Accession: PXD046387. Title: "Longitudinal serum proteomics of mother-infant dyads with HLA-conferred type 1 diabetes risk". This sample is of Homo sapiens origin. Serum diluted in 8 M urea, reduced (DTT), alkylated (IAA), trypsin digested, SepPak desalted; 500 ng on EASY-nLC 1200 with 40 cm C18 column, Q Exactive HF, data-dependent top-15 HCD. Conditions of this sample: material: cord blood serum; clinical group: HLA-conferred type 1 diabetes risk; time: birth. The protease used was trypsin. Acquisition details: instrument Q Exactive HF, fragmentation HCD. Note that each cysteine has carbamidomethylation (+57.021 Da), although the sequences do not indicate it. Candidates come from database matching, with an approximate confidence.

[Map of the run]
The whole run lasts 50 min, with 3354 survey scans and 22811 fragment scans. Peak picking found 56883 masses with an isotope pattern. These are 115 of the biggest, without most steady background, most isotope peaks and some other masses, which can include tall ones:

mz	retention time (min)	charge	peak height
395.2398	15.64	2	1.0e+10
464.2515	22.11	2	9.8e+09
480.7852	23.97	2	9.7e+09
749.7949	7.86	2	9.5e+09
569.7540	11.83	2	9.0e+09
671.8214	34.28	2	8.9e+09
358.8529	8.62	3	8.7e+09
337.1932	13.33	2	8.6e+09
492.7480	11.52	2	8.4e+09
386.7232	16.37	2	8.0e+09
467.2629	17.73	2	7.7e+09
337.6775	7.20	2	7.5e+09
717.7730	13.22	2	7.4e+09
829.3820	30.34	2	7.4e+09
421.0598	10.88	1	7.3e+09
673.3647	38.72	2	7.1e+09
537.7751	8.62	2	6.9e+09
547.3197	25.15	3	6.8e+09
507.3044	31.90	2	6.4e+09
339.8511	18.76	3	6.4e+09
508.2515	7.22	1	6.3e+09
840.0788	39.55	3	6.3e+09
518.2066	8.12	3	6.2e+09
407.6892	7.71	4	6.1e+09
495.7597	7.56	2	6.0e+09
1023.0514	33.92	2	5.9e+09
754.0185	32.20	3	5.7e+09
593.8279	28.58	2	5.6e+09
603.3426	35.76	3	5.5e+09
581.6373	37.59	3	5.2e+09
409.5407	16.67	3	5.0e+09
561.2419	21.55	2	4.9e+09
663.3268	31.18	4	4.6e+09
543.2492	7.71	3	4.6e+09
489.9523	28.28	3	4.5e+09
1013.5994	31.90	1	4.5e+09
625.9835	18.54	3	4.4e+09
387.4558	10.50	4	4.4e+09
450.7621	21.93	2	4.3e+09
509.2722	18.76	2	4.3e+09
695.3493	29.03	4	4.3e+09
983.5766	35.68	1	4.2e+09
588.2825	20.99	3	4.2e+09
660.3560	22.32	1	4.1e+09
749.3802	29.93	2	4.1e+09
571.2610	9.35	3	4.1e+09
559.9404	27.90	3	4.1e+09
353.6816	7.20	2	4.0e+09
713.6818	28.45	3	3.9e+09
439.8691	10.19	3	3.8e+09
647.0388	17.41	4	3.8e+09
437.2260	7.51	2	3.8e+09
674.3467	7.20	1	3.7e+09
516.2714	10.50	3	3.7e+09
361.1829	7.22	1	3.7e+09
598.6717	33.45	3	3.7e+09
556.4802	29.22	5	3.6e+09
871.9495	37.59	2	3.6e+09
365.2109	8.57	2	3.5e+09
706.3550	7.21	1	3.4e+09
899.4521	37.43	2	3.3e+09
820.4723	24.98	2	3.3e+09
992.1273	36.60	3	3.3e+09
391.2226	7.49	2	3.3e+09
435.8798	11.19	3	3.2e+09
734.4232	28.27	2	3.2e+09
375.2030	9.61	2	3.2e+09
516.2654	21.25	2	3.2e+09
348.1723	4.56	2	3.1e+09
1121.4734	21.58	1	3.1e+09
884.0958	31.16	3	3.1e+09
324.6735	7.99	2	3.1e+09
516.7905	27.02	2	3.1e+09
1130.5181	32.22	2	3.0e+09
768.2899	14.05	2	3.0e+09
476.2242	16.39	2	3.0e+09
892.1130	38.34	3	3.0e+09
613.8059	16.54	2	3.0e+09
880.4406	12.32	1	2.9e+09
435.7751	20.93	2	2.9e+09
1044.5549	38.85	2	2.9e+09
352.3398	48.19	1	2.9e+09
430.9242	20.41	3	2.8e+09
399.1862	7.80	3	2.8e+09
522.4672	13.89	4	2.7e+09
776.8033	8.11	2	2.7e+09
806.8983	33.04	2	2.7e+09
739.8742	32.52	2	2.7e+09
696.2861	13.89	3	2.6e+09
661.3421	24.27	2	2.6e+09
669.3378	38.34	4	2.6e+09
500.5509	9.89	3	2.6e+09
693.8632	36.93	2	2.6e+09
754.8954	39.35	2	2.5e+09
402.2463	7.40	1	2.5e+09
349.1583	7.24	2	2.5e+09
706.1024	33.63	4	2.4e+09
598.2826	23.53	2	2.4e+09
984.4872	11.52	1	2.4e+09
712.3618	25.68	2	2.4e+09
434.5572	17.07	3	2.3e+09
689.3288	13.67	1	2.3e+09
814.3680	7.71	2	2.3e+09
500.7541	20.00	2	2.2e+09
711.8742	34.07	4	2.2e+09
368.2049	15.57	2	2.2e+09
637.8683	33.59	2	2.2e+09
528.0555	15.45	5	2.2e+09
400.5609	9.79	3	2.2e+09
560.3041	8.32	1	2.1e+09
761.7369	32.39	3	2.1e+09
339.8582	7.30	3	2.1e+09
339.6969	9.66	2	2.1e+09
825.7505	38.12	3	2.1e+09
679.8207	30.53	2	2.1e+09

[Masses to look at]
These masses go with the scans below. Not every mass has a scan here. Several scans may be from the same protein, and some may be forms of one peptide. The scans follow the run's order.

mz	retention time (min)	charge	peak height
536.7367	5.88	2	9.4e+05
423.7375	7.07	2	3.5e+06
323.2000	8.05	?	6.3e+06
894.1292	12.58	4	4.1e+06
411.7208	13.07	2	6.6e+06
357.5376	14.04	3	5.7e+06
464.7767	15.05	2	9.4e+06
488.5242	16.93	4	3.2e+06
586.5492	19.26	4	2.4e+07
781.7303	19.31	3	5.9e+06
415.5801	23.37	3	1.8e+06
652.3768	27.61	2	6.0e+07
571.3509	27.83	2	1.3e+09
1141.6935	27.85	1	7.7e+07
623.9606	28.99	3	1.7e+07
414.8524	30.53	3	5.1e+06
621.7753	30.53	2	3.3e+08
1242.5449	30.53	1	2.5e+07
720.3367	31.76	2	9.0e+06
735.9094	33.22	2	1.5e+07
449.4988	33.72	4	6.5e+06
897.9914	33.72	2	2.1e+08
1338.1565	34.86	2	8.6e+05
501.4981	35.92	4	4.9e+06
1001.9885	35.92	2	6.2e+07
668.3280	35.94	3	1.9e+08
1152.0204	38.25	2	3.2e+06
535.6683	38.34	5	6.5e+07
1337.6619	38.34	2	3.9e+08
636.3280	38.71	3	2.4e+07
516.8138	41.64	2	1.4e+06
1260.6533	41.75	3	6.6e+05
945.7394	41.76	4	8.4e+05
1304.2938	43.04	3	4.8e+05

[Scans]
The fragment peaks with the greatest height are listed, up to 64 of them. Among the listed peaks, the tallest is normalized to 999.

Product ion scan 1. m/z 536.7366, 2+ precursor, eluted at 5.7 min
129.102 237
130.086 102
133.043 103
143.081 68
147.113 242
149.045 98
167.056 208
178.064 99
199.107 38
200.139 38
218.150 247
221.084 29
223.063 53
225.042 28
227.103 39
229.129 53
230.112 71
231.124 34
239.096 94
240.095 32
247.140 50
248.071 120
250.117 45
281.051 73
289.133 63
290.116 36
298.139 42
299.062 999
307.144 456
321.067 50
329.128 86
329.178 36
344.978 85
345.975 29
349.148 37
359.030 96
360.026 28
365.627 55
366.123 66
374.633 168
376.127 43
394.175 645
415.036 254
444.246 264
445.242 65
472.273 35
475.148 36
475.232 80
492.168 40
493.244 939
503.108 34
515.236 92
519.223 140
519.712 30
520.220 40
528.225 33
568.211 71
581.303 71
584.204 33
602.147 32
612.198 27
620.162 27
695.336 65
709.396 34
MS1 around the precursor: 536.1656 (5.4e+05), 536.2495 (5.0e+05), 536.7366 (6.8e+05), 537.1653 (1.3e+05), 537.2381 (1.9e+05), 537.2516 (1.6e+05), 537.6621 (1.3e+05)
Fragment annotation: 444.246 [y4], 218.150 [y2], 147.113 [y1], 129.102 [y1-H2O], 133.043 [a1], 130.086 [y1-NH3], 581.303 [y5], 321.067 [b2], 492.168 [b3], 200.139 [y2-H2O], 475.148 [b3-NH3], 329.178 [y3-H2O], 528.225 [prec-NH3++], 612.198 [b4-NH3]
Best hit: CCK[Carbamyl]HPEAK
Est. probability: 0.65
Next best: [Carbamyl]-CCKHPEAK (0.20)
Too few site-determining ions to place the modification firmly.
From: Albumin (ALB, P02768)

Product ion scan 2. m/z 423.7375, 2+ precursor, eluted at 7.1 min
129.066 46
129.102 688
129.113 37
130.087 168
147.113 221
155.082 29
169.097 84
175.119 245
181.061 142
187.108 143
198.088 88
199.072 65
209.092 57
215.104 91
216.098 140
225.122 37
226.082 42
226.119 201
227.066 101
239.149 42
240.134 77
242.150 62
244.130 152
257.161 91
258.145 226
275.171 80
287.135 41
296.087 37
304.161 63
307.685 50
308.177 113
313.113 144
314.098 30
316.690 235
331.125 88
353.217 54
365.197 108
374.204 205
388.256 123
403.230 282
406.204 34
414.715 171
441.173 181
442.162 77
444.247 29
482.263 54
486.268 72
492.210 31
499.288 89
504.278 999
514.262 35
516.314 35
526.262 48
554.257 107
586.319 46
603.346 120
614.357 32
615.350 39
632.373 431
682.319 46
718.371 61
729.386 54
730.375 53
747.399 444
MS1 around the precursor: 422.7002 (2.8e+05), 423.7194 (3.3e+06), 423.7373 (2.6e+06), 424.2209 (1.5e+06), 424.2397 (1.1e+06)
Fragment annotation: 504.278 [y4], 747.399 [y6], 632.373 [y5], 403.230 [y3], 175.119 [y1], 316.690 [y5++], 374.204 [y6++], 244.130 [y4-NH3++], 187.108 [a2], 308.177 [y5-NH3++], 365.197 [y6-H2O++], 215.104 [b2], 486.268 [y4-H2O], 304.161 [y2], 729.386 [y6-H2O], 730.375 [y6-NH3], 307.685 [y5-H2O++], 287.135 [y2-NH3], 615.350 [y5-NH3], 129.113 [imm. R], 614.357 [y5-H2O], 444.247 [b4]
Best hit: VDKTVER
Est. probability: 0.99
From: Immunoglobulin heavy constant gamma 2 (IGHG2, P01859)

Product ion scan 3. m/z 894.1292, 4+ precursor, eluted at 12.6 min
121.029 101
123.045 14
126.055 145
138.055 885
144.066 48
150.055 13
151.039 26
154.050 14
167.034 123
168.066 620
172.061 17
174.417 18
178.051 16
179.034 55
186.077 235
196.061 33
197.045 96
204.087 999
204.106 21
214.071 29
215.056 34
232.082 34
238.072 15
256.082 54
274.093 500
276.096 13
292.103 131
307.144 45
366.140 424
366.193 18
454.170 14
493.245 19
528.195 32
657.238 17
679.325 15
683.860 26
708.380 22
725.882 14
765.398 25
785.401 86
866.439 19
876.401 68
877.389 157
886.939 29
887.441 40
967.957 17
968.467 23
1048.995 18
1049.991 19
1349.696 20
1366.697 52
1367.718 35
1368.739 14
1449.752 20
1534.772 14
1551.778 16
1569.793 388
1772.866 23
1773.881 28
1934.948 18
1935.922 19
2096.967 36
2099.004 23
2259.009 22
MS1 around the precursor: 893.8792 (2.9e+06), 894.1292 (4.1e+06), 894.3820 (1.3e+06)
Fragment annotation: 204.087 [ox HexNAc], 138.055 [ox HexNAc fragment], 168.066 [ox HexNAc-2H2O], 274.093 [ox NeuAc-H2O], 366.140 [ox HexHexNAc], 1569.793 [Y1], 186.077 [ox HexNAc-H2O], 292.103 [ox NeuAc], 785.401 [Y1++], 1366.697 [Y0], 144.066 [ox HexNAc fragment], 887.441 [Y2++ isotope], 2096.967 [Y4], 528.195 [ox Hex2HexNAc], 886.939 [Y2++], 1773.881 [Y2 isotope], 683.860 [Y0++], 765.398 [y7], 1772.866 [Y2], 708.380 [y6], 2259.009 [Y5], 866.439 [y8], 1934.948 [Y3], 1048.995 [Y4++], 967.957 [Y3++], 657.238 [ox HexHexNAcNeuAc]
Best hit: VVN[Glycan:HexNAc4Hex5NeuAc2]STTGPGEHLR selected as M+2
Est. probability: 0.90
From: Thrombospondin-1 (THBS1, P07996)

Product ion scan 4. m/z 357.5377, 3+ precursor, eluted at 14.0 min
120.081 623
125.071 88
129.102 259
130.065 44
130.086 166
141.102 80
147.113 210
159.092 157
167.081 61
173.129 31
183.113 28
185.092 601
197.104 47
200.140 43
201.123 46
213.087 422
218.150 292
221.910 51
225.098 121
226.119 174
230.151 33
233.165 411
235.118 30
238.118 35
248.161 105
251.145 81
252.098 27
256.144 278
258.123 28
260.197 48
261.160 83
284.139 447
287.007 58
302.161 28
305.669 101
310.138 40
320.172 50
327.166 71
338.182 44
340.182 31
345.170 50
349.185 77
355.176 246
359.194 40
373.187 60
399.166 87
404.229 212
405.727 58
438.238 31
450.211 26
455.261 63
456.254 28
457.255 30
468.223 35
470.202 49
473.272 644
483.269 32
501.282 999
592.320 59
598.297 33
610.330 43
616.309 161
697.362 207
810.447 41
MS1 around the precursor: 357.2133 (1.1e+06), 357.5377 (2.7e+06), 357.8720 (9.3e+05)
Fragment annotation: 473.272 [y4], 120.081 [imm. F], 233.165 [a2], 129.102 [y1-H2O], 147.113 [y1], 697.362 [y6], 130.086 [y1-NH3], 248.161 [y2], 305.669 [y5++], 261.160 [b2], 349.185 [y6++], 327.166 [int PQT], 455.261 [y4-H2O], 592.320 [y5-H2O], 405.727 [y7++], 320.172 [int LSH-H2O], 338.182 [int LSH], 610.330 [y5], 810.447 [y7], 359.194 [y3-NH3], 230.151 [y2-H2O], 340.182 [y6-H2O++], 450.211 [int SHPQ]
Best hit: LFLSHPQTK
Est. probability: 0.99
From: Hemoglobin subunit zeta (HBZ, P02008) (or a close relative)

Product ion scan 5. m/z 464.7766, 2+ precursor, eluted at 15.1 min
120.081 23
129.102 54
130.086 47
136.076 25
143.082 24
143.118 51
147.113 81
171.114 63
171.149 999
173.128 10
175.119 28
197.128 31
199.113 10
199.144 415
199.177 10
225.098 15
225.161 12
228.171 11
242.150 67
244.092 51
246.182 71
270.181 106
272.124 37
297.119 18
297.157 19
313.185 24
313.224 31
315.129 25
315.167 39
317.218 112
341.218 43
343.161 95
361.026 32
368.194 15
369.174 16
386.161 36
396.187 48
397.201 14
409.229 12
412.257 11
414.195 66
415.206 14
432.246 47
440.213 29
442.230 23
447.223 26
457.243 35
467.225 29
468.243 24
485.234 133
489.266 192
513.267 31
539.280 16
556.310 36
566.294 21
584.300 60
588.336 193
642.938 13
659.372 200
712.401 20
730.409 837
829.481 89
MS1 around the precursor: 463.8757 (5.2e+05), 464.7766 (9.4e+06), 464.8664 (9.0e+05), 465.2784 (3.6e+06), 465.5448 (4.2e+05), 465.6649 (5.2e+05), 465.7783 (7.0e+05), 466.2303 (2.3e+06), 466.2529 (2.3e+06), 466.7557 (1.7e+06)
Fragment annotation: 171.149 [a2], 730.409 [y8], 199.144 [b2], 659.372 [y7], 588.336 [y6], 489.266 [y5], 317.218 [y3], 270.181 [b3], 343.161 [int AVGD], 829.481 [y9], 147.113 [y1], 246.182 [y2], 242.150 [int VAA], 171.114 [int VA], 129.102 [y1-H2O], 143.118 [int VA-CO], 244.092 [int GDA], 432.246 [y4], 130.086 [y1-NH3], 341.218 [b4], 272.124 [int VGD], 313.224 [a4], 143.082 [int AA], 712.401 [y8-H2O], 228.171 [y2-H2O]
Best hit: VVAAVGDAVK
Est. probability: 0.99
From: Hemoglobin subunit zeta (HBZ, P02008) (or a close relative)

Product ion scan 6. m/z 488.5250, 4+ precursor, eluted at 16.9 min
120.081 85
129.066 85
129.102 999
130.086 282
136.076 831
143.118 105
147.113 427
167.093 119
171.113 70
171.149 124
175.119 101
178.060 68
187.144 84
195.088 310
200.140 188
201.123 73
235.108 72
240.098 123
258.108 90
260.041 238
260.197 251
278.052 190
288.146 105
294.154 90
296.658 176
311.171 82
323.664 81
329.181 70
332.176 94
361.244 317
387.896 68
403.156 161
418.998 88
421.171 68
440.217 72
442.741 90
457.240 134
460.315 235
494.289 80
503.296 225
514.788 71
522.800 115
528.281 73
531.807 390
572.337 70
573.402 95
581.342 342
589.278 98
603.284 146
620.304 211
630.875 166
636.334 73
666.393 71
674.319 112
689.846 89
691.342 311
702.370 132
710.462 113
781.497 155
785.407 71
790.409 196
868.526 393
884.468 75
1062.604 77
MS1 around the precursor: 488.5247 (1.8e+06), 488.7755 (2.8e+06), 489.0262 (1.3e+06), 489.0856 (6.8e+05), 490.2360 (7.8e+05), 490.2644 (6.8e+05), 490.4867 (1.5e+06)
Fragment annotation: 129.102 [y1-H2O], 136.076 [imm. Y], 147.113 [y1], 868.526 [y8], 531.807 [y10++], 581.342 [y11++], 361.244 [y3], 691.342 [b6], 195.088 [int GH], 130.086 [y1-NH3], 260.197 [y2], 460.315 [y4], 503.296 [y9++], 620.304 [b5], 790.409 [b7], 200.140 [b2], 630.875 [y12++], 781.497 [y7], 457.240 [b4], 240.098 [int EQ-H2O], 167.093 [int GH-CO], 522.800 [y10-H2O++], 710.462 [y6], 674.319 [b6-NH3], 143.118 [int AV-CO], 573.402 [y5], 294.154 [int VGH], 258.108 [int EQ], 689.846 [b13++], 311.171 [b3-H2O], 494.289 [y9-H2O++], 1062.604 [y10], 201.123 [int VT], 235.108 [int YA], 440.217 [b4-NH3], 666.393 [y13++], 171.113 [int AV], 572.337 [y11-H2O++], 329.181 [b3], 387.896 [y11+++], 421.171 [int EQY]
Best hit: AKEQYAVVGHSAHIVTLK
Est. probability: 0.99
From: Attractin (ATRN, O75882)

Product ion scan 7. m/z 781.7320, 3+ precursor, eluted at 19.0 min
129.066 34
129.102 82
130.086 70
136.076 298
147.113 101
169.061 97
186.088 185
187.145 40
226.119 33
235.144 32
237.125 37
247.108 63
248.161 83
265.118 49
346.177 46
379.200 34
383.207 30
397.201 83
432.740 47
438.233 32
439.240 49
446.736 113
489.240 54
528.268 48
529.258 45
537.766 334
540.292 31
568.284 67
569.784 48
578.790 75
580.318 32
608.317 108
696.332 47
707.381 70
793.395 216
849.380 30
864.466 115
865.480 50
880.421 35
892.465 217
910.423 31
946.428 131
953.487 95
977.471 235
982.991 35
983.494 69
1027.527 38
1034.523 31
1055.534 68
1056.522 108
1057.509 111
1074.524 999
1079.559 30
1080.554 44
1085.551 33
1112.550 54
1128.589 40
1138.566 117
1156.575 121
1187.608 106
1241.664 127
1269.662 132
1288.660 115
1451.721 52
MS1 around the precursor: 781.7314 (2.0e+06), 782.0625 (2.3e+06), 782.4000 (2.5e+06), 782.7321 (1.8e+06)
Fragment annotation: 1074.524 [y9], 537.766 [y9++], 136.076 [imm. Y], 977.471 [y8], 892.465 [b8], 793.395 [b7], 186.088 [b2], 1269.662 [b11], 1241.664 [a11], 1156.575 [b10], 1138.566 [b10-H2O], 864.466 [a8], 1288.660 [y11], 446.736 [b8++], 608.317 [int PREPQ], 1056.522 [y9-H2O], 1187.608 [y10], 147.113 [y1], 169.061 [b2-NH3], 397.201 [b7++], 248.161 [y2], 129.102 [y1-H2O], 578.790 [b10++], 130.086 [y1-NH3], 707.381 [int PREPQV], 983.494 [b17++ isotope], 1055.534 [b9], 568.284 [b5], 247.108 [int YT-H2O], 489.240 [y8++], 1451.721 [y12], 439.240 [b4], 265.118 [int YT], 528.268 [b9++], 569.784 [b10-H2O++], 696.332 [int PPSREE], 529.258 [y9-NH3++], 1027.527 [a9], 237.125 [int YT-CO], 880.421 [y7], 982.991 [b17++], 379.200 [y3], 226.119 [int QP], 540.292 [a5], 1079.559 [y18++], 383.207 [int PRE]
Best hit: GQPREPQVYTLPPSREEMTK
Est. probability: 0.99
From: Immunoglobulin heavy constant gamma 2 (IGHG2, P01859) (or a close relative)

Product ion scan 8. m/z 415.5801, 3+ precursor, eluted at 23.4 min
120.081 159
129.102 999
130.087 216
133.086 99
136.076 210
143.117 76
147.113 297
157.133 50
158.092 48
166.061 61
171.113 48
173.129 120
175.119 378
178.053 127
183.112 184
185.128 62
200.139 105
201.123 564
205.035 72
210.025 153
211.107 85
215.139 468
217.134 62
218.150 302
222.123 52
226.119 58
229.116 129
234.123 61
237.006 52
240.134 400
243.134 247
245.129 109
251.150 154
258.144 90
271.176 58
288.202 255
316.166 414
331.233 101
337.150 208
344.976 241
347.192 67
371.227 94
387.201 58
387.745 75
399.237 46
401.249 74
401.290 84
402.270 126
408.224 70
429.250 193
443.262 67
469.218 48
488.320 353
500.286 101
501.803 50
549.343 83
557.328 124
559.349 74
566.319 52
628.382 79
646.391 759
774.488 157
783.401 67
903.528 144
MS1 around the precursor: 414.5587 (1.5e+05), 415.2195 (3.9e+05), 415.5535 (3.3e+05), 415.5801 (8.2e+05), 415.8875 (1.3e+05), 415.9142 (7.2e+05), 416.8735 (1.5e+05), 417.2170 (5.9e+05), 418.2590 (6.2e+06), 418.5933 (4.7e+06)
Fragment annotation: 129.102 [y1-H2O], 646.391 [y6], 201.123 [y2-NH3], 215.139 [a2], 316.166 [int PFA], 218.150 [y2], 147.113 [y1], 243.134 [b2], 130.087 [y1-NH3], 429.250 [int PFAI], 120.081 [imm. F], 774.488 [y7], 903.528 [y8], 402.270 [y4], 200.139 [y2-H2O], 331.233 [y3], 500.286 [int PFAIA], 549.343 [y5], 387.745 [y7++], 443.262 [y8-H2O++], 566.319 [y10++], 501.803 [y9++]
Best hit: IEVEKPFAIAK
Est. probability: 0.99
From: Peptidyl-prolyl cis-trans isomerase B (PPIB, P23284)

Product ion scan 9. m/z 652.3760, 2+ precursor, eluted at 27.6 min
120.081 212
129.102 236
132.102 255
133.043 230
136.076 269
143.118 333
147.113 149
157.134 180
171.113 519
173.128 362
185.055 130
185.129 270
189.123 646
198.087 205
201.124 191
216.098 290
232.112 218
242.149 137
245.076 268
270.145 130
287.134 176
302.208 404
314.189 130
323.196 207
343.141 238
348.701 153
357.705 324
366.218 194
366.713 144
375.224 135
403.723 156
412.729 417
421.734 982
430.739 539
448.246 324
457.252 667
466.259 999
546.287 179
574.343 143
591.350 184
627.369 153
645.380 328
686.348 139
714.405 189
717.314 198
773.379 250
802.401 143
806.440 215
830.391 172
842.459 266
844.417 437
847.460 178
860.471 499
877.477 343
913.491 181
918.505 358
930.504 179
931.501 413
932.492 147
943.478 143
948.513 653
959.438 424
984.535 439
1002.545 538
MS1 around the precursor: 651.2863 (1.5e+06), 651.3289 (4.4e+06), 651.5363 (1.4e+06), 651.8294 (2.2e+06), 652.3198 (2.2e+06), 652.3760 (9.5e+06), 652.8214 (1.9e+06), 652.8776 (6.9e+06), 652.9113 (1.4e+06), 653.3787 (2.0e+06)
Fragment annotation: 466.259 [b8++], 421.734 [b7-H2O++], 457.252 [b8-H2O++], 189.123 [y2], 430.739 [b7++], 1002.545 [b9], 171.113 [y2-H2O], 860.471 [b7], 984.535 [b9-H2O], 931.501 [b8], 302.208 [y3], 645.380 [b5], 357.705 [b6-H2O++], 216.098 [int SQ], 185.129 [int AL], 842.459 [b7-H2O], 132.102 [y1], 198.087 [int SQ-H2O], 714.405 [b6-H2O], 913.491 [b8-H2O], 157.134 [int AL-CO], 287.134 [int ASQ], 627.369 [b5-H2O], 366.713 [b6++], 574.343 [b4], 242.149 [int VAA]
Best hit: K[Hex]LVAASQAALGL
Est. probability: 0.45
From: Albumin (ALB, P02768), if the peptide is right

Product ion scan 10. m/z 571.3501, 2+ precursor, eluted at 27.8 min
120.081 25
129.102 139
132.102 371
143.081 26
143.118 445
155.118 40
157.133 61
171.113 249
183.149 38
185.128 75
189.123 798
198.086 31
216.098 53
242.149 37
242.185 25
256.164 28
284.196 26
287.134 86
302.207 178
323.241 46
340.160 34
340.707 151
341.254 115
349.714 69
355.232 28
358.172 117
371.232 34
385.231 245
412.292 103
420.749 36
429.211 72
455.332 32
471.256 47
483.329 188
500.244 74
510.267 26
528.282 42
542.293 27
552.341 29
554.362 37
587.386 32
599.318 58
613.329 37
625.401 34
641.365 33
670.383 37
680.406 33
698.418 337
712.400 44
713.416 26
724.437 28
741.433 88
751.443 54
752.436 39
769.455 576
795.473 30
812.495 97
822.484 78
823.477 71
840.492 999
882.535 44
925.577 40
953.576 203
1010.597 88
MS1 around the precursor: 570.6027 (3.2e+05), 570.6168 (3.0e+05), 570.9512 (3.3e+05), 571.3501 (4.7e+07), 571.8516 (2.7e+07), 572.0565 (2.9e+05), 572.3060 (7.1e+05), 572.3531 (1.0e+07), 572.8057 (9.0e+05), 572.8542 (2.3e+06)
Fragment annotation: 840.492 [b9], 189.123 [y2], 769.455 [b8], 132.102 [y1], 698.418 [b7], 171.113 [y2-H2O], 385.231 [b8++], 953.576 [b10], 483.329 [b5], 302.207 [y3], 340.707 [b7-H2O++], 358.172 [int AASQ], 341.254 [b3], 412.292 [b4], 812.495 [a9], 1010.597 [b11], 287.134 [int ASQ], 822.484 [b9-H2O], 185.128 [int AL], 349.714 [b7++], 157.133 [int AL-CO], 751.443 [b8-H2O], 216.098 [int SQ], 323.241 [b3-H2O], 712.400 [y8-H2O], 925.577 [a10], 242.149 [int VAA], 420.749 [b9++], 680.406 [b7-H2O], 641.365 [y7-H2O], 455.332 [a5], 198.086 [int SQ-H2O], 256.164 [int AAL], 355.232 [y4-H2O], 284.196 [y3-H2O], 143.081 [int AA], 242.185 [b2]
Best hit: KLVAASQAALGL
Est. probability: 0.99
From: Albumin (ALB, P02768)

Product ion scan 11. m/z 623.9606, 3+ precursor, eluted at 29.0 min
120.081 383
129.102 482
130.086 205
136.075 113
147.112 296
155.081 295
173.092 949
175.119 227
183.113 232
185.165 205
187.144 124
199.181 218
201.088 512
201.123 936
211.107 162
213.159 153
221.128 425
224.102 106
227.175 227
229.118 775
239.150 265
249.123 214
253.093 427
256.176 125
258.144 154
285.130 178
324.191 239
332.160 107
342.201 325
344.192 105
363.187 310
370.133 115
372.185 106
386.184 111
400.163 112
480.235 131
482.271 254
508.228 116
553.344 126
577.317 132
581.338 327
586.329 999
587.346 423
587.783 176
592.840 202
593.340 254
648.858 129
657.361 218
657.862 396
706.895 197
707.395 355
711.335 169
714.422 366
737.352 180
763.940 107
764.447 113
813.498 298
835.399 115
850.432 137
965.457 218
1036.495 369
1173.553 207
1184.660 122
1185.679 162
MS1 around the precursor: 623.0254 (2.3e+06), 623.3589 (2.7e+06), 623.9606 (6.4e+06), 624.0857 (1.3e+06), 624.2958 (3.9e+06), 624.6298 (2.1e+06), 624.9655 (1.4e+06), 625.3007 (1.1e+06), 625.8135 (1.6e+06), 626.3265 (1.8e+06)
Fragment annotation: 173.092 [a2], 201.088 [b2], 129.102 [y1-H2O], 120.081 [imm. F], 1036.495 [y9], 363.187 [y3], 147.112 [y1], 965.457 [y8], 1173.553 [y10], 130.086 [y1-NH3], 737.352 [y6], 711.335 [y12++], 258.144 [y2-H2O], 850.432 [y7], 577.317 [y5], 835.399 [y14++], 386.184 [int TFH]
Best hit: AETFTFHADICTLSEK
Est. probability: 0.99
From: Albumin (ALB, P02768)

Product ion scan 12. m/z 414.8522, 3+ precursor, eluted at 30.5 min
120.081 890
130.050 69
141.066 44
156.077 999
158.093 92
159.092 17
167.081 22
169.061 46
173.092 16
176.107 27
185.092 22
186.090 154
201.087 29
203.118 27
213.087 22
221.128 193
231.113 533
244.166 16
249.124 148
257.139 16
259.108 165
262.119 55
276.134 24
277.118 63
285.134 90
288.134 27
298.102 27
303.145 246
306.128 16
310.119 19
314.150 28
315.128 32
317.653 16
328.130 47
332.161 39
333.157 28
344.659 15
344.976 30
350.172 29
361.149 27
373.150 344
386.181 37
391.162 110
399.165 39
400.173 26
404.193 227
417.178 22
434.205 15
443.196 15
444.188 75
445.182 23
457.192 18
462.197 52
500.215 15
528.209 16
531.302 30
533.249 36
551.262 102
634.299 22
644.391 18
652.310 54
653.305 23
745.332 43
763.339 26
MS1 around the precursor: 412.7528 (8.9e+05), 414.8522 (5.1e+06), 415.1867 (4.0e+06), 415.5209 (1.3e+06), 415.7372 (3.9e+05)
Fragment annotation: 156.077 [y1], 120.081 [imm. F], 373.150 [b3-H2O], 303.145 [y2], 404.193 [y3], 259.108 [b2-H2O], 249.124 [a2], 391.162 [b3], 551.262 [y4], 285.134 [y2-H2O], 444.188 [b4-H2O], 277.118 [b2], 262.119 [int FN], 652.310 [y5], 462.197 [b4], 332.161 [int TFT-H2O], 386.181 [y3-H2O], 533.249 [y4-H2O], 315.128 [int NAE], 201.087 [int AE], 350.172 [int TFT], 333.157 [int FNA], 763.339 [y6-H2O], 276.134 [y4++], 634.299 [y5-H2O], 173.092 [int AE-CO], 317.653 [y5-H2O++], 434.205 [a4]
Best hit: EFNAETFTFH
Est. probability: 0.99
From: Albumin (ALB, P02768)

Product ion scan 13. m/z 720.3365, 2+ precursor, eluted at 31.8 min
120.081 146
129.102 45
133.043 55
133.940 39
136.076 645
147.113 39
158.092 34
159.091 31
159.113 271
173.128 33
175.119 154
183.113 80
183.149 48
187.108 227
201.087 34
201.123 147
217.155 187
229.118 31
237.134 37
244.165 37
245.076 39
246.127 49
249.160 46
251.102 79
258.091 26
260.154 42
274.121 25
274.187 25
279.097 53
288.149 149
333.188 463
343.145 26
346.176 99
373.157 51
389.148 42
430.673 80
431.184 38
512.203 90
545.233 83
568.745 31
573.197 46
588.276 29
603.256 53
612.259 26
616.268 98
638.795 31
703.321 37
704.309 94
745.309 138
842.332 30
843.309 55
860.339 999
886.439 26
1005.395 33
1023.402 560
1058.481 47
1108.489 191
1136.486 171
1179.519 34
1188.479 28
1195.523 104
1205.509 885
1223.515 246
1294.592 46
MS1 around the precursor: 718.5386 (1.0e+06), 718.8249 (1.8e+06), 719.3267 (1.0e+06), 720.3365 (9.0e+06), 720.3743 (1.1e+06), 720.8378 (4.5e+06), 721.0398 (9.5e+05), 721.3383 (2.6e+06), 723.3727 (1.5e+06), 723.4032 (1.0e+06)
Fragment annotation: 860.339 [b7], 1205.509 [b10-H2O], 136.076 [imm. Y], 1023.402 [b8], 159.113 [int SV-CO], 1223.515 [b10], 187.108 [int SV], 1108.489 [a9], 217.155 [y2], 1136.486 [b9], 288.149 [b2], 201.123 [int LS], 745.309 [b6], 1195.523 [a10], 616.268 [b5], 512.203 [b8++], 545.233 [b4], 183.113 [int LS-H2O], 430.673 [b7++], 251.102 [int DY-CO], 133.043 [imm. C(cam)], 843.309 [b7-NH3], 603.256 [b10-H2O++], 279.097 [int DY], 373.157 [b6++], 573.197 [int PCAED], 260.154 [a2], 245.076 [int ED], 201.087 [int AE], 173.128 [int LS-CO], 1005.395 [b8-H2O], 568.745 [b9++], 842.332 [b7-H2O], 588.276 [a5], 258.091 [int PC], 612.259 [b10++]
Best hit: RMPCAEDYLSVV
Est. probability: 0.99
From: Albumin (ALB, P02768)

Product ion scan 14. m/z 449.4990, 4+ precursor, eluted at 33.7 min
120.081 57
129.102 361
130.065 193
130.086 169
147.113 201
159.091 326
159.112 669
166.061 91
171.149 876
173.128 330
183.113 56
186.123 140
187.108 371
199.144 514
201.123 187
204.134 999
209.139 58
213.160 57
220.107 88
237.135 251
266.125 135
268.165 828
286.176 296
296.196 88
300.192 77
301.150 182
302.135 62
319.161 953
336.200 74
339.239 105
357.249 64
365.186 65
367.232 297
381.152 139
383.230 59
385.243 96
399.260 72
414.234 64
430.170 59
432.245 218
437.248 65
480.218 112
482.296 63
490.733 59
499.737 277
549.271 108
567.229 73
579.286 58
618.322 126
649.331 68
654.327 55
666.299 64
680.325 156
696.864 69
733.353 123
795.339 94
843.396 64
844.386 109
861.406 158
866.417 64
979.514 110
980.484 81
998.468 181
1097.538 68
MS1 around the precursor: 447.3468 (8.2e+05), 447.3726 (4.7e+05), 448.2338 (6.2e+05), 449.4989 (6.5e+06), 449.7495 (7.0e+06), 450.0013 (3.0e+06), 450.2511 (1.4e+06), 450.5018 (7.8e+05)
Fragment annotation: 204.134 [y2], 319.161 [y3], 171.149 [a2], 268.165 [b3-H2O], 199.144 [b2], 187.108 [y2-NH3], 129.102 [y1-H2O], 173.128 [int TV-CO], 159.091 [imm. W], 367.232 [b4-H2O], 286.176 [b3], 499.737 [y8++], 237.135 [int VH], 432.245 [y4], 147.113 [y1], 201.123 [int TV], 301.150 [y5-NH3++], 998.468 [y8], 130.086 [y1-NH3], 861.406 [y7], 186.123 [y2-H2O], 381.152 [int HQD], 266.125 [int HQ], 618.322 [y5], 733.353 [y6], 480.218 [int VHQD], 844.386 [y7-NH3], 549.271 [y9++], 385.243 [b4], 300.192 [int SVL], 336.200 [int VVH], 567.229 [int HQDW], 399.260 [int VSVL], 696.864 [y12-H2O++], 649.331 [y11++], 1097.538 [y9], 437.248 [int TVVH], 357.249 [a4], 414.234 [y4-H2O], 843.396 [y7-H2O], 302.135 [y3-NH3], 490.733 [y8-H2O++], 430.170 [int QDW], 209.139 [int VH-CO], 213.160 [int VL], 183.113 [int TV-H2O]
Best hit: VVSVLTVVHQDWLN[Deamidated]GK
Est. probability: 0.99
From: Immunoglobulin heavy constant gamma 2 (IGHG2, P01859)

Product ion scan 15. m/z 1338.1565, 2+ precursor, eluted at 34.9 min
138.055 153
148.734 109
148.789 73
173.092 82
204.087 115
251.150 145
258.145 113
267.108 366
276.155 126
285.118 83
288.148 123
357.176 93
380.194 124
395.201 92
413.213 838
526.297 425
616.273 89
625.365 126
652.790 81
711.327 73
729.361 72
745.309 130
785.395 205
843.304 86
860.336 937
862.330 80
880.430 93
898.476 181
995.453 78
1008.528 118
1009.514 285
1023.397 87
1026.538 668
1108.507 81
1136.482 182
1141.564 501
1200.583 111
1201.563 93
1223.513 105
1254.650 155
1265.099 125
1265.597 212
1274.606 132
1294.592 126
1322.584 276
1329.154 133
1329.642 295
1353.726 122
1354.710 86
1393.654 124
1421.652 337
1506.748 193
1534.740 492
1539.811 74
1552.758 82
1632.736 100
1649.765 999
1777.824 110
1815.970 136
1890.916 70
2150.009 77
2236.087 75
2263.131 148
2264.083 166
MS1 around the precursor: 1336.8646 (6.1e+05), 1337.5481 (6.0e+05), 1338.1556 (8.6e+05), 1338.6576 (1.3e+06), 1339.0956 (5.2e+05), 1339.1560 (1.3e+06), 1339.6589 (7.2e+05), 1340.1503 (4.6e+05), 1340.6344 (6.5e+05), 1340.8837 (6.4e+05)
Against scan 13, this peptide measures about 1235.64 Da heavier. Recurring here: that scan's b2, b5, b6, b7, b8, b9 and b10.
Fragment annotation: 1649.765 [b14], 860.336 [b7], 413.213 [y3], 1026.538 [y8], 1141.564 [y9], 1534.740 [b13], 526.297 [y4], 267.108 [int HE], 1421.652 [b12], 1329.642 [prec-NH3++], 1009.514 [y8-NH3], 1322.584 [b11], 1265.597 [b21++ isotope], 785.395 [y6], 1506.748 [a13], 1136.482 [b9], 898.476 [y7], 1254.650 [y10], 251.150 [int LH], 1815.970 [y15], 1329.154 [prec-H2O++], 745.309 [b6], 1294.592 [a11], 625.365 [y5], 276.155 [y2], 1265.099 [b21++], 380.194 [int LHE], 1393.654 [a12], 288.148 [b2], 1353.726 [y11], 1008.528 [y8-H2O], 258.145 [y2-H2O], 1200.583 [b20++], 1777.824 [b15], 1223.513 [b10], 1632.736 [b14-NH3], 357.176 [int LN[Deamidated]Q], 395.201 [y3-H2O], 616.273 [b5], 1023.397 [b8], 843.304 [b7-NH3], 652.790 [b11-H2O++], 2150.009 [b18], 1539.811 [y13], 711.327 [b12++], 1890.916 [b16]
Best hit: RMPCAEDYLSVVLN[Deamidated]QLCVLHEK
Est. probability: 0.99
From: Albumin (ALB, P02768)

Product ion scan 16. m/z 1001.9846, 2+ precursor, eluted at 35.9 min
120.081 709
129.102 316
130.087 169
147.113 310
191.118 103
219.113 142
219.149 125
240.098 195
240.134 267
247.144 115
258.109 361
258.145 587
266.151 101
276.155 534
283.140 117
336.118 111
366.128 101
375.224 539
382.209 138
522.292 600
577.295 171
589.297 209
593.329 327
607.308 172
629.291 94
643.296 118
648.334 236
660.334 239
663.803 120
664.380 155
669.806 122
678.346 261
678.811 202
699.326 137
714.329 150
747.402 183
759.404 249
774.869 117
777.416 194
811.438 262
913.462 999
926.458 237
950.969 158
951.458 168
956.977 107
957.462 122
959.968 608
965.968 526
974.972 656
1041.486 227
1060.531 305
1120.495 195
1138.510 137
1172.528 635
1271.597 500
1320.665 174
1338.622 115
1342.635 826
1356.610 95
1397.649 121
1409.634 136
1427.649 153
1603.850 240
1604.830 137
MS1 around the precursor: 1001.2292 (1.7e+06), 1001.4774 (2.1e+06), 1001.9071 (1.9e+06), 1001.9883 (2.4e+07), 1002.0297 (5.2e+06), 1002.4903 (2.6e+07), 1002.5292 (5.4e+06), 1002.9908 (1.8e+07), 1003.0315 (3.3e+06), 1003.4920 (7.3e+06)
Fragment annotation: 1342.635 [y12], 120.081 [imm. F], 1172.528 [y10], 522.292 [y4], 258.145 [y2-H2O], 375.224 [y3], 276.155 [y2], 1271.597 [y11], 258.109 [b2], 593.329 [y5], 129.102 [y1-H2O], 147.113 [y1], 811.438 [y7], 926.458 [y8], 1041.486 [y9], 240.098 [b2-H2O], 130.087 [y1-NH3], 219.113 [int FA], 219.149 [int FV-CO], 247.144 [int FV], 191.118 [int FA-CO]
Best hit: EQLK[Hex]AVMDDFAAFVEK
Est. probability: 0.90
From: Albumin (ALB, P02768)

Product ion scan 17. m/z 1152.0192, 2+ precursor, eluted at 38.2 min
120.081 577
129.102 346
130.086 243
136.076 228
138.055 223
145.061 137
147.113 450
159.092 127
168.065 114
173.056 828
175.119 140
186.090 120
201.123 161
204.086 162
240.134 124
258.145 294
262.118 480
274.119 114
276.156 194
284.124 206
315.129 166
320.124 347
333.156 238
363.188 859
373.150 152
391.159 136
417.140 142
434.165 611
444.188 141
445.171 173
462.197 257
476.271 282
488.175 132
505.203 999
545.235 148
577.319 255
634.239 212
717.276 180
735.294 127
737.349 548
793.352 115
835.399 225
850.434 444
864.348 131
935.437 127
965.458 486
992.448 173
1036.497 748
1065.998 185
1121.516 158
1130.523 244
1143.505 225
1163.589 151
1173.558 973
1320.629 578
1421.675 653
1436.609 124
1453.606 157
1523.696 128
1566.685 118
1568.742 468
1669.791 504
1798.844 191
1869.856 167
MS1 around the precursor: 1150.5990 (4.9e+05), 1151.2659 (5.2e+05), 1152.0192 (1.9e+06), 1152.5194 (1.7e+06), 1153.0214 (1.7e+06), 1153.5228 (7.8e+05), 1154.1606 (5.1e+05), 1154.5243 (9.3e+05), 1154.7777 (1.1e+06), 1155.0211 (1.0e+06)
Relative to scan 11, this peptide measures about 433.16 Da heavier. The peaks in common include scan 11's y3, y5, y6, y7, y8, y9, y10 and y14++.
Fragment annotation: 505.203 [b4], 1173.558 [y10], 363.188 [y3], 173.056 [b1], 1036.497 [y9], 1421.675 [y12], 434.165 [b3], 1320.629 [y11], 120.081 [imm. F], 737.349 [y6], 1669.791 [y14], 965.458 [y8], 262.118 [int FN], 1568.742 [y13], 147.113 [y1], 850.434 [y7], 320.124 [b2], 129.102 [y1-H2O], 258.145 [y2-H2O], 476.271 [y4], 462.197 [int FNAE], 577.319 [y5], 130.086 [y1-NH3], 333.156 [int FNA], 835.399 [y14++], 1143.505 [prec-NH3++], 276.156 [y2], 1798.844 [y15], 1065.998 [y18++], 1869.856 [y16], 315.129 [int NAE], 201.123 [int LS], 1453.606 [b12], 417.140 [b3-NH3], 145.061 [a1], 488.175 [b4-NH3], 864.348 [b7-H2O], 735.294 [b6], 935.437 [y16++], 1566.685 [b13]
Best hit: [Carbamyl]-EFNAETFTFHADICTLSEK
Est. probability: 0.90
From: Albumin (ALB, P02768)

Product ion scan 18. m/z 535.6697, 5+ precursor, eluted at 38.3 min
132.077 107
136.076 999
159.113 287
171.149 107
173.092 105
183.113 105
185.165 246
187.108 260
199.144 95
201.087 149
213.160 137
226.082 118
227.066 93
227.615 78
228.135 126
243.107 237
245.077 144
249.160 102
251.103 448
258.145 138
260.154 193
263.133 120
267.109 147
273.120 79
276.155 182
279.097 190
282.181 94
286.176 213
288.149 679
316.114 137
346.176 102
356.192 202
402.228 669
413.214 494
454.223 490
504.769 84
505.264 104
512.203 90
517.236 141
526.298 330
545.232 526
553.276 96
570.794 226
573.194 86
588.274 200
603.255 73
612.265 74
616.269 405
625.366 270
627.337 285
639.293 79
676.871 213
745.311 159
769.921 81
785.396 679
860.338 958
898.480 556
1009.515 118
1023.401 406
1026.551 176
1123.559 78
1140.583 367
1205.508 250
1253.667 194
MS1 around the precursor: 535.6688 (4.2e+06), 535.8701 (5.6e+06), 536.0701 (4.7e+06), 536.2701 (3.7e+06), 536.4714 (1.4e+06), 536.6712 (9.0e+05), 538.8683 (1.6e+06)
Compared with scan 15, the neutral mass is about 0.99 Da lighter. Shared peaks include scan 15's b7, b8, y2, y3, y4, y5, y6 and y7. Shifted by that mass: that scan's y9 to 1140.583, y10 to 1253.667.
Fragment annotation: 136.076 [imm. Y], 860.338 [b7], 288.149 [b2], 785.396 [y6], 898.480 [y7], 545.232 [b4], 413.214 [y3], 251.103 [int DY-CO], 1023.401 [b8], 616.269 [b5], 1140.583 [y9], 526.298 [y4], 159.113 [int SV-CO], 627.337 [y10++], 625.366 [y5], 187.108 [int SV], 1205.508 [b10-H2O], 185.165 [int VL-CO], 243.107 [int NQ], 570.794 [y9++], 286.176 [int SVV], 676.871 [y11++], 356.192 [int LNQ], 588.274 [a5], 1253.667 [y10], 260.154 [a2], 279.097 [int DY], 276.155 [y2], 745.311 [b6], 201.087 [int AE], 267.109 [int HE], 245.077 [int ED], 517.236 [a4], 258.145 [y2-H2O], 316.114 [int AED], 213.160 [int VL], 228.135 [int LN], 1009.515 [y8-NH3], 171.149 [int VV-CO], 173.092 [int AE-CO], 505.264 [y8-NH3++], 199.144 [int VV], 227.066 [int ED-H2O], 512.203 [b8++], 573.194 [int PCAED], 504.769 [y8-H2O++], 769.921 [y13++], 273.120 [b4++], 1123.559 [y9-NH3], 612.265 [b10++], 603.255 [b10-H2O++]
Best hit: RMPCAEDYLSVVLNQLCVLHEK
Est. probability: 0.99
From: Albumin (ALB, P02768)

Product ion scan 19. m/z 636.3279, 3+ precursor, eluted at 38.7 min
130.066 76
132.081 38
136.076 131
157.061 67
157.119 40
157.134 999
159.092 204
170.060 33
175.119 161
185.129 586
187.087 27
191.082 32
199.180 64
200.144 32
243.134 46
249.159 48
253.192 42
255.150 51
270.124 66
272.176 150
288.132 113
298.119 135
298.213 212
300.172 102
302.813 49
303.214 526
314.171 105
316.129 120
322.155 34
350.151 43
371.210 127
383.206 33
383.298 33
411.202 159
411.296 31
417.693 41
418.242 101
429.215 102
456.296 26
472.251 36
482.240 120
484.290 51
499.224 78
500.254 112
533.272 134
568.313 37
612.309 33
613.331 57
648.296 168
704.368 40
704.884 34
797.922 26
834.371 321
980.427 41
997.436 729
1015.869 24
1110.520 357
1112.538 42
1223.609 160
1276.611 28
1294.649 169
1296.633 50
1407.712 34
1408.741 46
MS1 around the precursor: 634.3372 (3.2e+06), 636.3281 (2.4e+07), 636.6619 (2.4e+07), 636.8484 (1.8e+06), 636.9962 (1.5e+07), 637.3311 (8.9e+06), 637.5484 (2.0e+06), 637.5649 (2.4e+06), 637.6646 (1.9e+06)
Fragment annotation: 157.134 [a2], 997.436 [y7], 185.129 [b2], 303.214 [y2], 1110.520 [y8], 834.371 [y6], 298.213 [int LAL], 159.092 [imm. W], 1294.649 [y10], 648.296 [y5], 175.119 [y1], 1223.609 [y9], 411.202 [int LEW-H2O], 272.176 [int WL-CO], 298.119 [int EW-H2O], 533.272 [y4], 136.076 [imm. Y], 371.210 [int WLA], 482.240 [b4-H2O], 316.129 [int EW], 288.132 [int EW-CO], 500.254 [b4], 314.171 [b3], 300.172 [int WL], 429.215 [int LEW], 418.242 [y3], 499.224 [y7++], 613.331 [b5], 484.290 [int WLAL], 243.134 [int LE], 350.151 [int YW], 417.693 [y6++], 704.368 [y11++], 322.155 [int YW-CO], 612.309 [y9++], 411.296 [int LALI]
Best hit: ALEWLALIYWDDDKR
Est. probability: 0.99
From: Immunoglobulin heavy variable 2-5 (IGHV2-5, P01817)

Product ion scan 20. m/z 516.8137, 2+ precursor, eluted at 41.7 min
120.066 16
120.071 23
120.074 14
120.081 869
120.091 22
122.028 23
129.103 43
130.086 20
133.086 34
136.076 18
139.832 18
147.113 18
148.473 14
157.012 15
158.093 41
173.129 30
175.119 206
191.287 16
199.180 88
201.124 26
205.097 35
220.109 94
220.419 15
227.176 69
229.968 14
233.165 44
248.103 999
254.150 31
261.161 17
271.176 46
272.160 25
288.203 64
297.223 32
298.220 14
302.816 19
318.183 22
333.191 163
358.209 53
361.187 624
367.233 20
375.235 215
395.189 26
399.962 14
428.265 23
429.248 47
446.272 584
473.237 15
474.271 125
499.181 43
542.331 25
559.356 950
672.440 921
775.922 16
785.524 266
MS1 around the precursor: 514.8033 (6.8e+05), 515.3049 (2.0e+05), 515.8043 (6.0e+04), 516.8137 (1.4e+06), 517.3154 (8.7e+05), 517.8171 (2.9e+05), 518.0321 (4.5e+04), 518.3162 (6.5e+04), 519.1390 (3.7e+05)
Fragment annotation: 248.103 [b2], 559.356 [y5], 672.440 [y6], 120.081 [imm. F], 361.187 [b3], 446.272 [y4], 785.524 [y7], 375.235 [y3], 175.119 [y1], 333.191 [a3], 474.271 [b4], 220.109 [a2], 199.180 [int LL-CO], 227.176 [int LL], 288.203 [y2], 358.209 [y3-NH3], 429.248 [y4-NH3], 271.176 [y2-NH3], 233.165 [int FL-CO], 158.093 [y1-NH3], 254.150 [int LAS-H2O], 173.129 [int SL-CO], 201.124 [int SL], 272.160 [int LAS], 542.331 [y5-NH3], 428.265 [y4-H2O], 261.161 [int FL]
Best hit: [Carbamyl]-GFLLLASLR
Est. probability: 0.90
From: Thrombospondin-1 (THBS1, P07996)

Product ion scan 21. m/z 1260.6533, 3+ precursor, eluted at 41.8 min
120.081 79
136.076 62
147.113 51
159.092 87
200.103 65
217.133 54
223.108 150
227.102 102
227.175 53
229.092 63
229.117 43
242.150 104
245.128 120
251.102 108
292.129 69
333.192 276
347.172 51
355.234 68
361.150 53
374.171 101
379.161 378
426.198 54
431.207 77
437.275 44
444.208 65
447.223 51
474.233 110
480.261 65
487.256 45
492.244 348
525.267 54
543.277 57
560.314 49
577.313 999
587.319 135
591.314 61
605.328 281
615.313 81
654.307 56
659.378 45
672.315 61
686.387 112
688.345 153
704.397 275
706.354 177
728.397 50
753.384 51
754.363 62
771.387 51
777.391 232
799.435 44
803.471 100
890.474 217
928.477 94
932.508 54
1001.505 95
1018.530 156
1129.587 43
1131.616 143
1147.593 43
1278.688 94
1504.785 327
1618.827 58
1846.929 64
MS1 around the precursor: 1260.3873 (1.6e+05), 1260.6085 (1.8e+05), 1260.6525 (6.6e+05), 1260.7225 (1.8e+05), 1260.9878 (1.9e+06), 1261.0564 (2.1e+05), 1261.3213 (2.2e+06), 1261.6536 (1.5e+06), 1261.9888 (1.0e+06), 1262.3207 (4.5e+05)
Fragment annotation: 577.313 [y4], 379.161 [b3], 492.244 [b4], 1504.785 [y12], 605.328 [b5], 333.192 [y2], 704.397 [b6], 777.391 [y6], 890.474 [y7], 706.354 [y5], 1018.530 [y8], 688.345 [y5-H2O], 223.108 [a2], 1131.616 [y9], 587.319 [b5-H2O], 245.128 [int PF], 686.387 [b6-H2O], 474.233 [b4-H2O], 251.102 [b2], 242.150 [int QL], 227.102 [int PE], 374.171 [int PEF], 803.471 [b7], 1001.505 [y8-NH3], 1278.688 [y10], 159.092 [imm. W], 615.313 [int PEFLQ], 120.081 [imm. F], 431.207 [int PFW], 292.129 [int YQ], 355.234 [int QLL], 444.208 [int VENT], 480.261 [y3], 200.103 [int AQ], 229.092 [int NN], 136.076 [imm. Y], 1618.827 [y13], 932.508 [b8], 217.133 [int PF-CO], 361.150 [b3-H2O], 227.175 [int LL], 147.113 [y1], 347.172 [int AQF], 728.397 [int PEFLQL], 487.256 [int PEFL], 1147.593 [b10], 229.117 [int VE], 1129.587 [b10-H2O]
Best hit: SYQLLVVENTVEVAQFINNNPEFLQLAEPFWK
Est. probability: 0.99
From: Complement component C7 (C7, P10643)

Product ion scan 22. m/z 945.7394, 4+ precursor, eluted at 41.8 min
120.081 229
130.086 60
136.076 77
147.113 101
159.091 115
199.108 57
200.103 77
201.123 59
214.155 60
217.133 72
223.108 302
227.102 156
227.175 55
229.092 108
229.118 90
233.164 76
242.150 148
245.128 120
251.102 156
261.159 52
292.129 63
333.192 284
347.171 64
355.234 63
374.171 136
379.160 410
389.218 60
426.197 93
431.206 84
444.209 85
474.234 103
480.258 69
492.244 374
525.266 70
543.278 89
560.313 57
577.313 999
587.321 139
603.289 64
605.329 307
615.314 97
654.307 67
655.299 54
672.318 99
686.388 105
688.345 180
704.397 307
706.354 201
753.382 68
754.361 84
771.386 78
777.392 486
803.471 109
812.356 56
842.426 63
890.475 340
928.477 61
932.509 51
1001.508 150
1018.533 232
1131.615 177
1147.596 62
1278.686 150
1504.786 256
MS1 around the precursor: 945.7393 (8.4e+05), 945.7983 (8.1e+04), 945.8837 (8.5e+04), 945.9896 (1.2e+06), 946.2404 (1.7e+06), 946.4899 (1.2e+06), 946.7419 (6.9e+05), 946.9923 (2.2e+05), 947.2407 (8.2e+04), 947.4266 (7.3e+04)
Same neutral mass as scan 21, in a different charge state and at about the same time. Shared peaks include scan 21's y4, y5, y6, y7, y8, y9, y10 and y12.
Fragment annotation: 577.313 [y4], 777.392 [y6], 379.160 [b3], 492.244 [b4], 890.475 [y7], 605.329 [b5], 704.397 [b6], 223.108 [a2], 333.192 [y2], 1504.786 [y12], 1018.533 [y8], 120.081 [imm. F], 706.354 [y5], 688.345 [y5-H2O], 1131.615 [y9], 251.102 [b2], 227.102 [int PE], 1001.508 [y8-NH3], 1278.686 [y10], 242.150 [int QL], 587.321 [b5-H2O], 374.171 [int PEF], 245.128 [int PF], 159.091 [imm. W], 803.471 [b7], 229.092 [int NN], 686.388 [b6-H2O], 474.234 [b4-H2O], 147.113 [y1], 615.314 [int PEFLQ], 229.118 [int VE], 444.209 [int VENT], 431.206 [int PFW], 136.076 [imm. Y], 200.103 [int AQ], 233.164 [int FI-CO], 217.133 [int PF-CO], 480.258 [y3], 347.171 [int AQF], 355.234 [int QLL], 292.129 [int YQ], 1147.596 [b10], 130.086 [y1-NH3], 389.218 [int QFI], 214.155 [int QL-CO], 201.123 [int TV], 199.108 [int PE-CO], 227.175 [int LL], 261.159 [int FI], 932.509 [b8]
Best hit: SYQLLVVENTVEVAQFINNNPEFLQLAEPFWK
Est. probability: 0.99
From: Complement component C7 (C7, P10643)

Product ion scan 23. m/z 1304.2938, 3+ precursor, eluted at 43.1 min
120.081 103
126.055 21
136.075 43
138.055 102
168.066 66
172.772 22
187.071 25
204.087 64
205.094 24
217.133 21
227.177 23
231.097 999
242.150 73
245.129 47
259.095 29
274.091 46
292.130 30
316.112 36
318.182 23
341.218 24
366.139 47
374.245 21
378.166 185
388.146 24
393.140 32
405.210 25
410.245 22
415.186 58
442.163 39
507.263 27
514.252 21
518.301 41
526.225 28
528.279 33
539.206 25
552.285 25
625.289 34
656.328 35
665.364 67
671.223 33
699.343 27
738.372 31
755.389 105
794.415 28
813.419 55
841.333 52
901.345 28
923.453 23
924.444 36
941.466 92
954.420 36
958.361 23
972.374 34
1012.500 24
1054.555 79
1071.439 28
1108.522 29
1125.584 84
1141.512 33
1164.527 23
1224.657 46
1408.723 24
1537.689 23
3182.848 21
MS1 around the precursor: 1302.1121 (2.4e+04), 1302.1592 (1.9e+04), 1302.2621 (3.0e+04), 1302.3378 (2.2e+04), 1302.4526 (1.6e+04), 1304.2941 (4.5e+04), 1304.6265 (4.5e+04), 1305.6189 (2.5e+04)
Fragment annotation: 231.097 [y2], 378.166 [y3], 755.389 [b7], 120.081 [imm. F], 941.466 [b8], 1125.584 [b10], 1054.555 [b9], 242.150 [b2], 245.129 [int FP], 1224.657 [b11], 136.075 [imm. Y], 442.163 [int DYY], 316.112 [int GEE], 924.444 [b8-NH3], 656.328 [b6], 528.279 [int EVWL], 393.140 [int NDY], 738.372 [b7-NH3], 292.130 [int FSG], 187.071 [int GE], 405.210 [int SGFL], 341.218 [b3], 388.146 [int QGSD], 227.177 [int LL], 923.453 [b8-H2O], 318.182 [int GFL], 217.133 [int FP-CO], 374.245 [int FLL]
Best hit: LQVGEEVWLAVNDYYDMVGIQGSDSVFSGFLLFPD selected as M+1
Est. probability: 0.90
From: Complement C1q subcomponent subunit C (C1QC, P02747)

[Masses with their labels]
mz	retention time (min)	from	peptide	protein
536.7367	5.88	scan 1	CCK[Carbamyl]HPEAK (site uncertain)	ALB
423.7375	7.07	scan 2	VDKTVER	IGHG2
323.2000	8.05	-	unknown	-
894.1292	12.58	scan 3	VVN[Glycan:HexNAc4Hex5NeuAc2]STTGPGEHLR selected as M+2	THBS1
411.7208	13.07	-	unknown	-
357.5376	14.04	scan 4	LFLSHPQTK	HBZ (or a close relative)
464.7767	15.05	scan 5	VVAAVGDAVK	HBZ (or a close relative)
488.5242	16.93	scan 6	AKEQYAVVGHSAHIVTLK	ATRN
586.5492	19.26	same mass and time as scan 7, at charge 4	GQPREPQVYTLPPSREEMTK	IGHG2 (or a close relative)
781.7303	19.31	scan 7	GQPREPQVYTLPPSREEMTK	IGHG2 (or a close relative)
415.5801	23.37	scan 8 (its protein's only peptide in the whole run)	IEVEKPFAIAK	PPIB (rests on one peptide)
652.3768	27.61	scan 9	K[Hex]LVAASQAALGL (only a guess)	ALB, if the peptide is right
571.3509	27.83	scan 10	KLVAASQAALGL	ALB
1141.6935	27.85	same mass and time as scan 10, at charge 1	KLVAASQAALGL	ALB
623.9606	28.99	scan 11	AETFTFHADICTLSEK	ALB
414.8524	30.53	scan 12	EFNAETFTFH	ALB
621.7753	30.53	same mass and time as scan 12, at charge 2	EFNAETFTFH	ALB
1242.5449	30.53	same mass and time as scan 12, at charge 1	EFNAETFTFH	ALB
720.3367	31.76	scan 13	RMPCAEDYLSVV	ALB
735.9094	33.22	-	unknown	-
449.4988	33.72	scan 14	VVSVLTVVHQDWLN[Deamidated]GK	IGHG2
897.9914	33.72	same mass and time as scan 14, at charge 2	VVSVLTVVHQDWLN[Deamidated]GK	IGHG2
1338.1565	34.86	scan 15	RMPCAEDYLSVVLN[Deamidated]QLCVLHEK	ALB
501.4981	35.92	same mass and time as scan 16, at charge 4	EQLK[Hex]AVMDDFAAFVEK	ALB
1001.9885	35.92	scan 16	EQLK[Hex]AVMDDFAAFVEK	ALB
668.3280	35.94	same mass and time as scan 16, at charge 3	EQLK[Hex]AVMDDFAAFVEK	ALB
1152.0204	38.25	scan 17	[Carbamyl]-EFNAETFTFHADICTLSEK	ALB
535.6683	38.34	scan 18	RMPCAEDYLSVVLNQLCVLHEK	ALB
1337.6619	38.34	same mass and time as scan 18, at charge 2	RMPCAEDYLSVVLNQLCVLHEK	ALB
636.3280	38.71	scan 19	ALEWLALIYWDDDKR	IGHV2-5
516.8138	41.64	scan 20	[Carbamyl]-GFLLLASLR	THBS1
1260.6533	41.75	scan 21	SYQLLVVENTVEVAQFINNNPEFLQLAEPFWK	C7
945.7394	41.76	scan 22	SYQLLVVENTVEVAQFINNNPEFLQLAEPFWK	C7
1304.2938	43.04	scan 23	LQVGEEVWLAVNDYYDMVGIQGSDSVFSGFLLFPD selected as M+1	C1QC

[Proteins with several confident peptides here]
- Scans 1, 10, 11, 12, 13, 15, 16, 17 and 18: 8 peptides of Albumin (ALB, P02768). These scans cover residues 461-490, 525-543, 566-581 and 598-609 of its 609 residues. Scan 9 may belong here too.
- Scans 2, 7 and 14: 3 peptides of Immunoglobulin heavy constant gamma 2 (IGHG2, P01859). These scans cover residues 94-100, 181-196 and 220-239 of its 395 residues. 1 of the peptides could also come from a close relative.
- Scans 3 and 20: 2 peptides of Thrombospondin-1 (THBS1, P07996). These scans cover residues 87-95 and 1065-1077 of its 1170 residues.
- Scans 4 and 5: 2 peptides of Hemoglobin subunit zeta (HBZ, P02008). These scans cover residues 33-41 and 63-72 of its 142 residues.